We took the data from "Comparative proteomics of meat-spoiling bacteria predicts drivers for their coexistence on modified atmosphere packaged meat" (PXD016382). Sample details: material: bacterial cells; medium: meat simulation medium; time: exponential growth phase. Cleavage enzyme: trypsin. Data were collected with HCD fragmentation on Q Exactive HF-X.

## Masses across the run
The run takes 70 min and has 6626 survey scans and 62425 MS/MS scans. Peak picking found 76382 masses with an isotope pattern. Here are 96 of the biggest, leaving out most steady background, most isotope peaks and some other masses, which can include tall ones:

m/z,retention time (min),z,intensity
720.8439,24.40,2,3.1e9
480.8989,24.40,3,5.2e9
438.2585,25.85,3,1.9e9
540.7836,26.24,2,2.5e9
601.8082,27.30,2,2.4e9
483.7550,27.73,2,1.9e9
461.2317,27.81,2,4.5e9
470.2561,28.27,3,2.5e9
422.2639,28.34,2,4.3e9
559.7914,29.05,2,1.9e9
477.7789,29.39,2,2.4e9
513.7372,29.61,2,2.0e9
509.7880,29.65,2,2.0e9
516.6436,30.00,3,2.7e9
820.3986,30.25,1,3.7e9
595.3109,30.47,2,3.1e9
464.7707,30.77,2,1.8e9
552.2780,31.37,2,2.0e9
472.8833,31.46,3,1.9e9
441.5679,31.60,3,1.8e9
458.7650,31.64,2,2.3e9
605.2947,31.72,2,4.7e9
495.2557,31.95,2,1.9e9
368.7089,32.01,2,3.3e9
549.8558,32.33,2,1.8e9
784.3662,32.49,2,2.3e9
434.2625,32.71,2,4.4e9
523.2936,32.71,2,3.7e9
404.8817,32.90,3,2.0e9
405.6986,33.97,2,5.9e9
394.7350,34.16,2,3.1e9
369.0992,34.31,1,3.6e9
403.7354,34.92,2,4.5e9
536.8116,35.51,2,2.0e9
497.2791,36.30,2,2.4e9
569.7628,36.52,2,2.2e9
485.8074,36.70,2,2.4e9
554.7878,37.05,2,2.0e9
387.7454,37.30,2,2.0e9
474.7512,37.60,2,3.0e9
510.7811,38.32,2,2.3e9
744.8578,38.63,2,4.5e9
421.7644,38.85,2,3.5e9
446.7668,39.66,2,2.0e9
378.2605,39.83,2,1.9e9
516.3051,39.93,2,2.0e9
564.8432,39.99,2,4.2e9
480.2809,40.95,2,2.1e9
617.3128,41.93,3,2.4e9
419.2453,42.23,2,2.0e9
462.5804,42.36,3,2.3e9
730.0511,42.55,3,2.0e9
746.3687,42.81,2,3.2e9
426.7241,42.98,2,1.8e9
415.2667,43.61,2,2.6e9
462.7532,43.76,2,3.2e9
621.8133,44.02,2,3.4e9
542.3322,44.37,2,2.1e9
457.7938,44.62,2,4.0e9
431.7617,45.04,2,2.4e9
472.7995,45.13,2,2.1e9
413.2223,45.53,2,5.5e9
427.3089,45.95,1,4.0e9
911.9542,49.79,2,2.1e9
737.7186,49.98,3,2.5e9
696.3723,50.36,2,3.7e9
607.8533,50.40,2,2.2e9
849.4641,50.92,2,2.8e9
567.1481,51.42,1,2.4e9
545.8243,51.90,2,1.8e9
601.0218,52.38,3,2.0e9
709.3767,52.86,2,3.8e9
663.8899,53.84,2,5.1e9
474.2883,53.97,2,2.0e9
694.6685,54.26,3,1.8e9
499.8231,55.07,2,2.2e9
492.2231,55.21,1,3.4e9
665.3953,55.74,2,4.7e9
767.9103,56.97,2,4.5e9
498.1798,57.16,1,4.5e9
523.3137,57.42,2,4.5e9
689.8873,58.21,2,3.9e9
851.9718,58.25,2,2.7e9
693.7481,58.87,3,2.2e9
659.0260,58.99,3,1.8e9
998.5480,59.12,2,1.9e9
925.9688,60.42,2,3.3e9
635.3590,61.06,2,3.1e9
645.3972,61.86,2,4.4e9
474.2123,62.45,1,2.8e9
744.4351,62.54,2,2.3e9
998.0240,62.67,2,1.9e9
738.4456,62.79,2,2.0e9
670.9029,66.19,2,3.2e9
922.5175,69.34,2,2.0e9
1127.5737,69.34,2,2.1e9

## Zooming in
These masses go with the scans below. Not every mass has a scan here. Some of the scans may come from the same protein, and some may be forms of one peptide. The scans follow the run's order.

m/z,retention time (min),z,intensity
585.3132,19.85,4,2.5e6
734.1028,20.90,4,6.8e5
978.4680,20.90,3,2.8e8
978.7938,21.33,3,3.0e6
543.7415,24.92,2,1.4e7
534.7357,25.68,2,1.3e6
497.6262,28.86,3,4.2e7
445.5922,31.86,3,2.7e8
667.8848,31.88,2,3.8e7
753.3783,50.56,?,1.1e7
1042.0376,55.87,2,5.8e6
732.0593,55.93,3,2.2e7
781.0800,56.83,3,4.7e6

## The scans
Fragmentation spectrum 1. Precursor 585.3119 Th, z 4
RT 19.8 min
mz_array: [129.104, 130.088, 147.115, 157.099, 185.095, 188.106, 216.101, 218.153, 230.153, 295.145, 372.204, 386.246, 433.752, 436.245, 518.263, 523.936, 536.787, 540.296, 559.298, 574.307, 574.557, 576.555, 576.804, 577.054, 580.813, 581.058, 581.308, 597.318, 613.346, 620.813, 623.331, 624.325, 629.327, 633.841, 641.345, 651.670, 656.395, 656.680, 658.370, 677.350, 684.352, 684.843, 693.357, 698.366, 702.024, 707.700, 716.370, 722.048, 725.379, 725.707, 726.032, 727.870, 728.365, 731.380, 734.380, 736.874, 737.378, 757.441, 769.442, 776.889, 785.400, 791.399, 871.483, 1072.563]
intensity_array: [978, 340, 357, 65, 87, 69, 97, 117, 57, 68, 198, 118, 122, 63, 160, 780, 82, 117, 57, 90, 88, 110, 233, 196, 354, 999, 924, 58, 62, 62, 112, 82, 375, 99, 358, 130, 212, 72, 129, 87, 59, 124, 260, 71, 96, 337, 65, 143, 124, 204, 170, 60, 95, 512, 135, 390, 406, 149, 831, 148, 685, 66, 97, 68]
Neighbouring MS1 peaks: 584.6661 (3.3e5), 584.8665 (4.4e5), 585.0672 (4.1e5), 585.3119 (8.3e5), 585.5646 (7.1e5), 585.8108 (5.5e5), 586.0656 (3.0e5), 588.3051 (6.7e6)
Ions assigned:
y1 +K 147.115
y2 +A 218.153
y4 +PA 386.246
y6 +NR 656.395
y7 +T 757.441
y8 +N 871.483
y8++ 436.245
y10 +SN 1072.563
y10++ 536.787
y12++ +GQ 629.327
y13++ +Q 693.357
y14++ +S 736.874
y15++ +P 785.400
y15+++ 523.936
b2 +NT 216.101
b3 +R 372.204
b5 +PA 540.296
b6 +T 641.345
b7 +K 769.442
b8++ +P 433.752
b12++ 633.841
b13++ +S 677.350
b14++ +N 734.380
b15++ +N 791.399
b18+++ +TNR 651.670
b20+++ +PA 707.700
b21+++ +A 731.380
y1-H2O 129.104
y1-NH3 130.088
y12-NH3++ 620.813
y13-H2O++ 684.352
y13-NH3++ 684.843
y14-H2O++ 727.870
y14-NH3++ 728.365
y15-NH3++ 776.889
b6-H2O 623.331
b14-H2O++ 725.379
a2 188.106
a6 613.346
prec-H2O++++ 580.813
prec-NH3++++ 581.058
int. PS-CO 157.099
int. PS 185.095
int. TK 230.153
prec-NH3++++ isotope 581.308
y14++ isotope 737.378
Putative IDs:
#1 NTRPATKPSQGQSNNTNRPAAK | firm, 99%

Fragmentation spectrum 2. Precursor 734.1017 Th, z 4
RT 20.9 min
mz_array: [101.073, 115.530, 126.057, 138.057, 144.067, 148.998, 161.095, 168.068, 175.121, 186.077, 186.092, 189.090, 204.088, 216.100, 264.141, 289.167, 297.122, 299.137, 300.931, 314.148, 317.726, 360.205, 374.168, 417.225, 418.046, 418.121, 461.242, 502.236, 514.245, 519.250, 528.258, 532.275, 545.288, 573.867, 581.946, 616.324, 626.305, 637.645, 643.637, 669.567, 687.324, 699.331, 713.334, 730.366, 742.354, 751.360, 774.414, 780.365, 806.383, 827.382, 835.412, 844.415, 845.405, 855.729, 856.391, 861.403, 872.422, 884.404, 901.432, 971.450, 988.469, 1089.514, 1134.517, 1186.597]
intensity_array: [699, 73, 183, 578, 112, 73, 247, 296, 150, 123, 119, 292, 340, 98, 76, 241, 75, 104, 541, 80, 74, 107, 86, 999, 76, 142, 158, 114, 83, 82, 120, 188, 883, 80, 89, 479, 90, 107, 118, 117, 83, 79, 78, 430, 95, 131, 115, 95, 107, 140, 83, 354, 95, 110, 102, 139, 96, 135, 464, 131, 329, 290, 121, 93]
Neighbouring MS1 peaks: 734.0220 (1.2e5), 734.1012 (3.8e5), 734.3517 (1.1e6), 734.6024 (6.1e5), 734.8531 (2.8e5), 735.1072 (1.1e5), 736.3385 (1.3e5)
Ions assigned:
y1 +R 175.121
y2 +N 289.167
y3 +A 360.205
y4 +G 417.225
y5 +Q 545.288
y6 +A 616.324
y7 +N 730.366
y8 +N 844.415
y9 +G 901.432
y10 +S 988.469
y11 +T 1089.514
b2 +TS 189.090
b4 +QG 374.168
b5 +Q 502.236
b11 1134.517
b14++ +PAA 687.324
b15++ +Q 751.360
b18++ +GQG 872.422
y5-NH3 528.258
y7-NH3 713.334
y8-NH3 827.382
y9-NH3 884.404
y10-NH3 971.450
b3-H2O 299.137
b15-H2O++ 742.354
a2 161.095
int. SQ 216.100
int. QGQ 314.148
imm. Q 101.073
Putative IDs:
#1 TSQGQSSNTSRPAAQGQGTTSGNNAQGANR | firm, 99%

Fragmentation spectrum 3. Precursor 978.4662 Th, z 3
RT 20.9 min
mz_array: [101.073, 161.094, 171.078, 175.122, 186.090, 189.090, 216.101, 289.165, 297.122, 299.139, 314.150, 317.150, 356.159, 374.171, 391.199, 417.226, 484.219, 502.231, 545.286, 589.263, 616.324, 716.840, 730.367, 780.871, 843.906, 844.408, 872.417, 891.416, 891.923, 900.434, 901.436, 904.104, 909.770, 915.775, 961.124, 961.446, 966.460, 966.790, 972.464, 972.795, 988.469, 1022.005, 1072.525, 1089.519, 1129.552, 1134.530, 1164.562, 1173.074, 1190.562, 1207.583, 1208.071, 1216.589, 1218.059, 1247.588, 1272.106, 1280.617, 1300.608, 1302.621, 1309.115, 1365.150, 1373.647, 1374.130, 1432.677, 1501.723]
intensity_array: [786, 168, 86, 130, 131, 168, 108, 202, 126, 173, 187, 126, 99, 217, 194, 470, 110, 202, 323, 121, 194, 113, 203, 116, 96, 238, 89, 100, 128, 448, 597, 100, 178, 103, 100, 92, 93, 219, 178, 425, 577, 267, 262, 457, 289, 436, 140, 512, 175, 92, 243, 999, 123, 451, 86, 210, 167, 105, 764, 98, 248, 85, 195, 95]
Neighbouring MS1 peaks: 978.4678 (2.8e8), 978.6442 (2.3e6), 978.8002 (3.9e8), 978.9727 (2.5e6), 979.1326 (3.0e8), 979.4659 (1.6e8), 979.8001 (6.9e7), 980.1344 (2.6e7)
Same neutral mass as scan 2, at another charge and at about the same time. Shared peaks include scan 2's y4, y5, y6, y7, y8, y9, y10 and y11.
Ions assigned:
y1 +R 175.122
y2 +N 289.165
y4 +GA 417.226
y5 +Q 545.286
y6 +A 616.324
y7 +N 730.367
y8 +N 844.408
y9 +G 901.436
y10 +S 988.469
y11 +T 1089.519
y12 +T 1190.562
y13 +G 1247.588
y15 +GQ 1432.677
y15++ 716.840
y16++ +Q 780.871
y19++ +PAA 900.434
y21++ +SR 1022.005
y22++ +T 1072.525
y23++ +N 1129.552
y24++ +S 1173.074
y25++ +S 1216.589
y26++ +Q 1280.617
y27++ +G 1309.115
y28+++ +Q 915.775
b2 +TS 189.090
b3 +Q 317.150
b4 +G 374.171
b5 +Q 502.231
b6 +S 589.263
b11 1134.530
b13 +PA 1302.621
b14 +A 1373.647
b15 +Q 1501.723
b17++ +GQ 843.906
b18++ +G 872.417
y19-NH3++ 891.923
y24-NH3++ 1164.562
y25-H2O++ 1207.583
y25-NH3++ 1208.071
y26-NH3++ 1272.106
y27-NH3++ 1300.608
b2-H2O 171.078
b3-H2O 299.139
b4-H2O 356.159
b5-H2O 484.219
a2 161.094
prec-H2O+++ 972.464
prec-NH3+++ 972.795
int. QG 186.090
int. SQ 216.101
int. QGQ 314.150
imm. Q 101.073
Putative IDs:
#1 TSQGQSSNTSRPAAQGQGTTSGNNAQGANR | firm, 99%

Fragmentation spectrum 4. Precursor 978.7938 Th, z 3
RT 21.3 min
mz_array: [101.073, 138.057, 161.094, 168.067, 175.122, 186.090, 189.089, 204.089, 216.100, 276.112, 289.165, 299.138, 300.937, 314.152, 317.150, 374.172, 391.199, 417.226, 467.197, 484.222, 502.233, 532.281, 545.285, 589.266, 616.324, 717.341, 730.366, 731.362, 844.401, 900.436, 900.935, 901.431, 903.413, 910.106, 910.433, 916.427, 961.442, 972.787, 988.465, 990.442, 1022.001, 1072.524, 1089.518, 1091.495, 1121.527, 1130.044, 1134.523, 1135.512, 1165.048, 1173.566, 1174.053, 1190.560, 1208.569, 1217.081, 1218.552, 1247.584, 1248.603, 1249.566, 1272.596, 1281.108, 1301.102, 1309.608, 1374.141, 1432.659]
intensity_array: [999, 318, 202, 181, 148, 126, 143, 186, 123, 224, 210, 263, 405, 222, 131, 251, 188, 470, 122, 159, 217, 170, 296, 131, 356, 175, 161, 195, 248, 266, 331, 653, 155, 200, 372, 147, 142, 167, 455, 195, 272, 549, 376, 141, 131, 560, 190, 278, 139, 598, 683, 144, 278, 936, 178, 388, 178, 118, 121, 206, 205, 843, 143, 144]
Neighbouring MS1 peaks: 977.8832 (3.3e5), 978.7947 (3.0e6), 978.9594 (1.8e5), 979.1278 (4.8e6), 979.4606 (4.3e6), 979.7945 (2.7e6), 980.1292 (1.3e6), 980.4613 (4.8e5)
Relative to scan 2, this peptide measures about 0.98 Da heavier. Recurring here: scan 2's y4, y5, y6, y7, y8, y9, y10 and y11. Shifted by that mass: scan 2's b11 to 1135.512.
Ions assigned:
y1 +R 175.122
y2 +N 289.165
y4 +GA 417.226
y5 +Q 545.285
y6 +A 616.324
y7 +N 730.366
y8 +N 844.401
y9 +G 901.431
y10 +S 988.465
y11 +T 1089.518
y12 +T 1190.560
y13 +G 1247.584
y15 +GQ 1432.659
y19++ 900.436
y21++ +SR 1022.001
y22++ +T 1072.524
y23++ +N(deam) 1130.044
y24++ +S 1173.566
y25++ +S 1217.081
y26++ +Q 1281.108
y27++ +G 1309.608
b2 +TS 189.089
b3 +Q 317.150
b4 +G 374.172
b5 +Q 502.233
b6 +S 589.266
b11 1135.512
y23-NH3++ 1121.527
y24-NH3++ 1165.048
y25-NH3++ 1208.569
y26-NH3++ 1272.596
y27-NH3++ 1301.102
b3-H2O 299.138
b5-H2O 484.222
a2 161.094
prec-H2O+++ 972.787
int. QG 186.090
int. SQ 216.100
int. QGQ 314.152
imm. Q 101.073
y19++ isotope 900.935
Putative IDs:
#1 TSQGQSSN(deam)TSRPAAQGQGTTSGNNAQGANR | firm, 99%

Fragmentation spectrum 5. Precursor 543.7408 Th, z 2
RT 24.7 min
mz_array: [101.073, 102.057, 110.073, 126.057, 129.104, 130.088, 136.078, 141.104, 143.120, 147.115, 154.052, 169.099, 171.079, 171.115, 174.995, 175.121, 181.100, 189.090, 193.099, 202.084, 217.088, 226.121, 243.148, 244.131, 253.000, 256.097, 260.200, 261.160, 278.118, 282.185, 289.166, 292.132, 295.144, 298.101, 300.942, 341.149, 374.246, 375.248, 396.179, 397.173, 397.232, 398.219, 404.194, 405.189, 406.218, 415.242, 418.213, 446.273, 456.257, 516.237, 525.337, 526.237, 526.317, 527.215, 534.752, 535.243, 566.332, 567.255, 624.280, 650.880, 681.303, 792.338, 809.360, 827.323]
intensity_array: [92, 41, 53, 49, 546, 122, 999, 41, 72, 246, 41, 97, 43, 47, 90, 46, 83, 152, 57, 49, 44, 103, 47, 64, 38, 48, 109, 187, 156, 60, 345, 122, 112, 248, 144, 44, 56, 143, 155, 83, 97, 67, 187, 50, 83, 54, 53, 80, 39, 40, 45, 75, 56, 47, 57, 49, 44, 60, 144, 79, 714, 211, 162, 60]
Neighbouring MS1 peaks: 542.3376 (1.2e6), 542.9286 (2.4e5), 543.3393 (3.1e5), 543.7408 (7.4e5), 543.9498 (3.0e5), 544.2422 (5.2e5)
Ions assigned:
y1 +R 175.121
y2 +N 289.166
y3 +N(deam) 404.194
y4 +Y 567.255
y5 +G 624.280
y6 +G 681.303
y6++ 341.149
y7 +Q 809.360
y7++ 405.189
b3 +GGY 278.118
y7-NH3 792.338
imm. Q 101.073
imm. Y 136.078
Putative IDs:
#1 GGYQGGYN(deam)NR | good, 95%
#2 GGYQGGYNN(deam)R | speculative, 5%
Localization is not certain.

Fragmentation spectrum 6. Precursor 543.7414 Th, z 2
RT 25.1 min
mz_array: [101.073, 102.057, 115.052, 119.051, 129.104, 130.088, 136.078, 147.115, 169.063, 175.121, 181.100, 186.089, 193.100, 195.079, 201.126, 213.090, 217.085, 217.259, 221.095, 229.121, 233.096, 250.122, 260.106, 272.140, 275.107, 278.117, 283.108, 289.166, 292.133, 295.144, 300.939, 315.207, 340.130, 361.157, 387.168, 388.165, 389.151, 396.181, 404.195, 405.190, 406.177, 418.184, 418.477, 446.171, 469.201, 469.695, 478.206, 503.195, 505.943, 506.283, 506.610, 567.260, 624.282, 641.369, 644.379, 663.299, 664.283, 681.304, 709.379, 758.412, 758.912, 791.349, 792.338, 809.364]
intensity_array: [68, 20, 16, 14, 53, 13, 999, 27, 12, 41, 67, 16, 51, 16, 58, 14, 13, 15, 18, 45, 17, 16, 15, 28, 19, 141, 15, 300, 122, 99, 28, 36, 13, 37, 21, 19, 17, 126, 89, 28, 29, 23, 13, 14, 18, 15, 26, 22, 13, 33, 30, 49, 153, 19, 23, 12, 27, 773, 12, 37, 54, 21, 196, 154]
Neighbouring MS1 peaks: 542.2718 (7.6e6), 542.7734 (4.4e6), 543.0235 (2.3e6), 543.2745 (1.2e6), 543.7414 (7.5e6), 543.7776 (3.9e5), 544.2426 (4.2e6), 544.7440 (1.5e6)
The same precursor as scan 5 and at about the same time. Shared peaks include scan 5's y1, y2, y3, y4, y5, y6, y7 and y7++.
Ions assigned:
y1 +R 175.121
y2 +N 289.166
y3 +N(deam) 404.195
y4 +Y 567.260
y5 +G 624.282
y6 +G 681.304
y7 +Q 809.364
y7++ 405.190
b2 +GG 115.052
b3 +Y 278.117
b4 +Q 406.177
y2-NH3 272.140
y3-NH3 387.168
y6-NH3 664.283
y7-NH3 792.338
y8-NH3++ 478.206
b3-H2O 260.106
b4-H2O 388.165
b4-NH3 389.151
b5-NH3 446.171
b6-NH3 503.195
a3 250.122
int. QG 186.089
int. GY-CO 193.100
int. GY 221.095
int. YQ 292.133
imm. Q 101.073
imm. Y 136.078
Putative IDs:
#1 GGYQGGYN(deam)NR | firm, 98%

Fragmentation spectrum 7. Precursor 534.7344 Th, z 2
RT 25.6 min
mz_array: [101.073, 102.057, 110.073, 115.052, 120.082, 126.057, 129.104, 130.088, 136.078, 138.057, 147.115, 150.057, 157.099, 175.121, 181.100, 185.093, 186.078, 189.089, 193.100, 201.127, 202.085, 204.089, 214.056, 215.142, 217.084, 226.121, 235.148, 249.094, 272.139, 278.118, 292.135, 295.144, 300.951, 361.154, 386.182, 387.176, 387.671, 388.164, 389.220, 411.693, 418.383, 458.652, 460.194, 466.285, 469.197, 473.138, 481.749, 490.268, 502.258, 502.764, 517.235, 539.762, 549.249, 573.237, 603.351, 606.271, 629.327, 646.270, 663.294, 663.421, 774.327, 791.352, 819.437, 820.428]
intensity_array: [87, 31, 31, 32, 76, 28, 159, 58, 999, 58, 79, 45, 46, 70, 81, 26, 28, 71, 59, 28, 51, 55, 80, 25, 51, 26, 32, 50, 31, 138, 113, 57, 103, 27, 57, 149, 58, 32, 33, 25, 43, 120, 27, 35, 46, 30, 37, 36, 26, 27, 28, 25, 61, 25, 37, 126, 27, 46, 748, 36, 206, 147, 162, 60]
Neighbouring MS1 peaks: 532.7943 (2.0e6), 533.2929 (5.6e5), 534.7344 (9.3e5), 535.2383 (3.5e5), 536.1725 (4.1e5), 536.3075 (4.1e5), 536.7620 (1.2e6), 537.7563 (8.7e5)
Ions assigned:
y1 +R 175.121
y2 +N(-nh3) 272.139
y3 +N 386.182
y4 +Y 549.249
y5 +G 606.271
y6 +G 663.294
y7 +Q 791.352
b2 +GG 115.052
b3 +Y 278.118
y6-NH3 646.270
y7-NH3 774.327
y7-NH3++ 387.671
y8-NH3++ 469.197
b4-H2O 388.164
int. YQ 292.135
imm. Q 101.073
imm. Y 136.078
Putative IDs:
#1 GGYQGGYNN(-nh3)R | tentative, 45%
#2 GGYQGGYN(-nh3)NR | speculative, 30%
Localization is not certain.

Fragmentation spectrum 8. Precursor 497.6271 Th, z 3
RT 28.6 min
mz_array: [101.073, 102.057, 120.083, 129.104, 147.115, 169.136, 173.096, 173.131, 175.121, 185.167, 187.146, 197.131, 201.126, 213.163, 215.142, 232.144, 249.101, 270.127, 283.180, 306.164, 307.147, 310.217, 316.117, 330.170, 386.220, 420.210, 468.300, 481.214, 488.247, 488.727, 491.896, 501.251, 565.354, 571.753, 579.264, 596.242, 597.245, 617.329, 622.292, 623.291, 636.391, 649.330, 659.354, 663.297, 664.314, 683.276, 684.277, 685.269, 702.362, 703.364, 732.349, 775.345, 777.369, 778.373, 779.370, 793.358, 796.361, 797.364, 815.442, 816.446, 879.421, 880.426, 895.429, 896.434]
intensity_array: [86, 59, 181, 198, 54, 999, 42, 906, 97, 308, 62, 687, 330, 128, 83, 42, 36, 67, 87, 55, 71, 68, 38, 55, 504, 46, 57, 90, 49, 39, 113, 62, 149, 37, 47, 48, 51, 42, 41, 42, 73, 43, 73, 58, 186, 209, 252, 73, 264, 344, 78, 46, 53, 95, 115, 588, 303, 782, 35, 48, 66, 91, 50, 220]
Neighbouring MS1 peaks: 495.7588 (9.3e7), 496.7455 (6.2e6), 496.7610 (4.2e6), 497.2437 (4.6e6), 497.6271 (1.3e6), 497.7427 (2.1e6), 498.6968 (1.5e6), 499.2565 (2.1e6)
Ions assigned:
y1 +R 175.121
y4 +PVP 468.300
y5 +P 565.354
y5++ 283.180
y6 +A 636.391
b6 659.354
imm. E 102.057
Putative IDs:
#1 RSGETKPVAPPVPR | good, 90%
Probably co-isolated: TVEYDPNR/2 at m/z 497.24, with b2 201.126, b3 330.170, y3 386.220, y4 501.251, y5 664.314, y6 793.358

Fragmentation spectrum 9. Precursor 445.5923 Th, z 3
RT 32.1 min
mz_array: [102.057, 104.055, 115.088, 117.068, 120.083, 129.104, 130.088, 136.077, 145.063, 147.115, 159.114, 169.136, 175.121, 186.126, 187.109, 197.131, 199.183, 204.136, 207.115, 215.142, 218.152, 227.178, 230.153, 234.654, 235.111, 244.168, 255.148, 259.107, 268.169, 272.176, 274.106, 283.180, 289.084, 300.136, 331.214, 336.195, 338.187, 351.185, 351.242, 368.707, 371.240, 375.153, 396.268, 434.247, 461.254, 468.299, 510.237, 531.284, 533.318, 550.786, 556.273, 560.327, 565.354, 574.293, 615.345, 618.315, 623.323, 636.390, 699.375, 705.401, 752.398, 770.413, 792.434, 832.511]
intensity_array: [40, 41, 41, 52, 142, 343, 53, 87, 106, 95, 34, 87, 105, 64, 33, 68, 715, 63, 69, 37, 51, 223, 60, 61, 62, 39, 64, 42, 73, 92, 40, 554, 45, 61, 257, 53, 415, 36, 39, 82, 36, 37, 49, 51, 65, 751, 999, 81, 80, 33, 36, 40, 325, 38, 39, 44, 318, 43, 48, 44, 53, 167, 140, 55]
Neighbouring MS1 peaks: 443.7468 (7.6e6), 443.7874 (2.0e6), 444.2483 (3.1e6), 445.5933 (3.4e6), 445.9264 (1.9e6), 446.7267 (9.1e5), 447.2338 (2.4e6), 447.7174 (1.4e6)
Compared with scan 8, this peptide measures about 156.10 Da lighter. Recurring here: that scan's y1, y4, y5, y5++ and y6.
Ions assigned:
y1 +R 175.121
y2 +P 272.176
y3 +V 371.240
y3++ 186.126
y4 +P 468.299
y4++ 234.654
y5 +P 565.354
y5++ 283.180
y6 +A 636.390
y8 +PV 832.511
b2 +SG 145.063
b3 +E 274.106
b4 +T 375.153
b7 +KPV 699.375
b8 +A 770.413
y2-NH3 255.148
b8-H2O 752.398
a2 117.068
int. PVA 268.169
int. KPVA 396.268
imm. E 102.057
Putative IDs:
#1 SGETKPVAPPVPR | firm, 99%

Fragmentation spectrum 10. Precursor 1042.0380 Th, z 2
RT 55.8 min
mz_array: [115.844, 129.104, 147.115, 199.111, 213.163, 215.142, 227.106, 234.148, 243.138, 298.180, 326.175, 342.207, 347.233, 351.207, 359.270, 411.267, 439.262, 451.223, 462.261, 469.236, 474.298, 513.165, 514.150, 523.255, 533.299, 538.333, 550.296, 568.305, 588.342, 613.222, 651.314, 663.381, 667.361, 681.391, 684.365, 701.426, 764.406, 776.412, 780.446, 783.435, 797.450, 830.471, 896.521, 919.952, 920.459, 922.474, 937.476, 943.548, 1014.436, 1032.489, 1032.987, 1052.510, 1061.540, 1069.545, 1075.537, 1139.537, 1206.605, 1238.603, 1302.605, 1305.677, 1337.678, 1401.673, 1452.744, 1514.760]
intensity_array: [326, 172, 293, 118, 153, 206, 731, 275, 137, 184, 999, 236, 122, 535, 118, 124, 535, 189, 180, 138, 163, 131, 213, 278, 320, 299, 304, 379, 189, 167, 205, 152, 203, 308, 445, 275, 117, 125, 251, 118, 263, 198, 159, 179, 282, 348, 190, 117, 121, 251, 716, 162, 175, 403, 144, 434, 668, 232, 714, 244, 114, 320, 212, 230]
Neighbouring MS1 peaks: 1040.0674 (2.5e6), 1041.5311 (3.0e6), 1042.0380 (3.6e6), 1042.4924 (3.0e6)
Ions assigned:
y1 +K 147.115
y2 +S 234.148
y3 +I 347.233
y4 +D 462.261
y5 +A 533.299
y9 937.476
y10 +D 1052.510
y11 +S 1139.537
y12 +Y 1302.605
y13 +V 1401.673
y14 +L 1514.760
y17++ +PEV 920.459
b2 +EL 243.138
b4 +PE 469.236
b5 +V 568.305
b6 +L 681.391
y1-H2O 129.104
y11-CH4SO 1075.537
y12-CH4SO 1238.603
y13-CH4SO 1337.678
b4-H2O 451.223
b5-H2O 550.296
b6-H2O 663.381
a2 215.142
int. PEV 326.175
int. EVL 342.207
int. LPEV 439.262
int. PEVLV 538.333
Putative IDs:
#1 ELPEVLVYSDGM(ox)TVADISK isolated at M+1 | fair, 70%
#2 ELPEVLVYSDGM(ox)TVADLSK isolated at M+1 | speculative, 30%
The I/L forms fit the peaks equally well.

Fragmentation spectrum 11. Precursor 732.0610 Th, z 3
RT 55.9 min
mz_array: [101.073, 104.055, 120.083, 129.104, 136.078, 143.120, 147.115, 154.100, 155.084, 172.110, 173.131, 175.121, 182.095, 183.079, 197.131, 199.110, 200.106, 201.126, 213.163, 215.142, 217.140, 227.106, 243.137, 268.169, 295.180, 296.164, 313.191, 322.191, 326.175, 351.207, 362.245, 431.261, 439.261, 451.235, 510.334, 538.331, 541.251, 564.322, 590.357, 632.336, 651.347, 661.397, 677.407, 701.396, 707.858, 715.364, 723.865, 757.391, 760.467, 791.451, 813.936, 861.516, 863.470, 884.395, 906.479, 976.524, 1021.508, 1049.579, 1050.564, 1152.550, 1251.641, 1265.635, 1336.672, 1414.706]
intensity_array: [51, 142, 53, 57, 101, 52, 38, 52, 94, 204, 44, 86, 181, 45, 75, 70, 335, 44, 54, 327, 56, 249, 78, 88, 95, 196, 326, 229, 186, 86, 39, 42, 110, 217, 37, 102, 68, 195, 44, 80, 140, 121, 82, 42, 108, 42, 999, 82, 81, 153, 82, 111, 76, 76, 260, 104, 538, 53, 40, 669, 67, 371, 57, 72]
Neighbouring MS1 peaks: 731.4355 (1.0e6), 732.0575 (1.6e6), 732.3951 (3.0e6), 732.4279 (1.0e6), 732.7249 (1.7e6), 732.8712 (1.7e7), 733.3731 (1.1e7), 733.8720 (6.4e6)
Ions assigned:
y1 +K 147.115
y3 +SK 362.245
y5 +DI 590.357
y6 +A 661.397
y7 +V 760.467
y8 +T 861.516
y8++ 431.261
y10 +GM 1049.579
y12 +SD 1251.641
y13 +Y 1414.706
y13++ 707.858
y14++ +V 757.391
y15++ +L 813.936
y16++ +V 863.470
y18++ +PE 976.524
y18+++ 651.347
b2 +EL 243.137
y1-H2O 129.104
a2 215.142
int. PEV 326.175
int. LPEV 439.261
int. PEVLV 538.331
int. PEVLVY 701.396
imm. M 104.055
imm. Y 136.078
Putative IDs:
#1 ELPEVLVYSDGMTVADISKK | tentative, 50%
#2 ELPEVLVYSDGMTVADLSKK | tentative, 50%
The I/L forms fit the peaks equally well.
Probably co-isolated: QAIMDDNLLEFR/2 at m/z 732.87, with y1 175.121, b2 200.106, b3 313.191, y2 322.191, y3 451.235, y4 564.322, y5 677.407, y6 791.451, y7 906.479, y8 1021.508, y9 1152.550, y10 1265.635, y11 1336.672

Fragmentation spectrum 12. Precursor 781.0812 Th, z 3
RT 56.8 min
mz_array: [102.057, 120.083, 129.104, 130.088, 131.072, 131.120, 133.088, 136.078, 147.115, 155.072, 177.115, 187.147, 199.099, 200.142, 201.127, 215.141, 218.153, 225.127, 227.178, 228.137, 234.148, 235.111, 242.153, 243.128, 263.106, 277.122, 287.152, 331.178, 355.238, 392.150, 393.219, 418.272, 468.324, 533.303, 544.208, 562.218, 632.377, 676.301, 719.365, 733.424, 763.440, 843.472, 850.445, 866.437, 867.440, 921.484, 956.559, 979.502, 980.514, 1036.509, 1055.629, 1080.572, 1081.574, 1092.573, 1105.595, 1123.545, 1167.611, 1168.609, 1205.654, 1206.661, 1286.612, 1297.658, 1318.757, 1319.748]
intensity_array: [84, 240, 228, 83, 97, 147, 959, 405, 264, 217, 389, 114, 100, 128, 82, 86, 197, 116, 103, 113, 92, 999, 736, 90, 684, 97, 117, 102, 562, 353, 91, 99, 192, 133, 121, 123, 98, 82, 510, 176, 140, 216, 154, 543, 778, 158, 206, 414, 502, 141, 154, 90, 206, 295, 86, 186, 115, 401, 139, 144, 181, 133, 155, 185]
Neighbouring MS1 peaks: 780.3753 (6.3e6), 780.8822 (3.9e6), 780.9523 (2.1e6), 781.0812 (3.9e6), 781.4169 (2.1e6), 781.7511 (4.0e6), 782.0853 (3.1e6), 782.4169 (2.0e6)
Ions assigned:
y1 +K 147.115
y2 +S 234.148
y5 +ADI 533.303
y7 +TV 733.424
y9 +GM 921.484
y10 +D 1036.509
y11 +S 1123.545
y12 +Y 1286.612
b7 843.472
b8 +L 956.559
b9 +V 1055.629
y1-H2O 129.104
y1-NH3 130.088
imm. E 102.057
imm. F 120.083
imm. Y 136.078
Putative IDs:
#1 FKELPEVLVYSDGMTVADISK | tentative, 45%
#2 FKELPEVLVYSDGMTVADLSK | tentative, 45%
The I/L forms fit the peaks equally well.
Probably co-isolated: DFESTLFGDESIAK/2 at m/z 779.88, with y2 218.153, b2 263.106, b3 392.150, y4 418.272, y7 719.365, y8 866.437, y10 1080.572, y11 1167.611

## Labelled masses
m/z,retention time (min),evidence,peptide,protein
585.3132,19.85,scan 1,NTRPATKPSQGQSNNTNRPAAK,infB
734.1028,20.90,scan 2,TSQGQSSNTSRPAAQGQGTTSGNNAQGANR,infB
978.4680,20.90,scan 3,TSQGQSSNTSRPAAQGQGTTSGNNAQGANR,infB
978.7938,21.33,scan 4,TSQGQSSN(deam)TSRPAAQGQGTTSGNNAQGANR,infB
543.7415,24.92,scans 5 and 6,GGYQGGYN(deam)NR,infB
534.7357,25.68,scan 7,GGYQGGYNN(-nh3)R (only a guess),"infB, if the peptide is right"
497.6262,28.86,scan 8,RSGETKPVAPPVPR,infB
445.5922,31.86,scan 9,SGETKPVAPPVPR,infB
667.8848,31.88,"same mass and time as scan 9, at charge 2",SGETKPVAPPVPR,infB
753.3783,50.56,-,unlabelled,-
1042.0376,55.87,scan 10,ELPEVLVYSDGM(ox)TVADISK isolated at M+1 (I or L uncertain),infB
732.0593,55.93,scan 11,ELPEVLVYSDGMTVADISKK (I or L uncertain),infB
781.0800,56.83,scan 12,FKELPEVLVYSDGMTVADISK (I or L uncertain),infB

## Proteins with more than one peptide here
- Scans 1, 2, 3, 4, 5, 6, 8, 9, 10, 11 and 12: 8 peptides of Translation initiation factor IF-2 (infB, A0AAW9JZQ6). These scans cover residues 113-134, 165-194, 205-214, 223-236 and 238-259 of its 825 residues. Scan 7 may belong here too.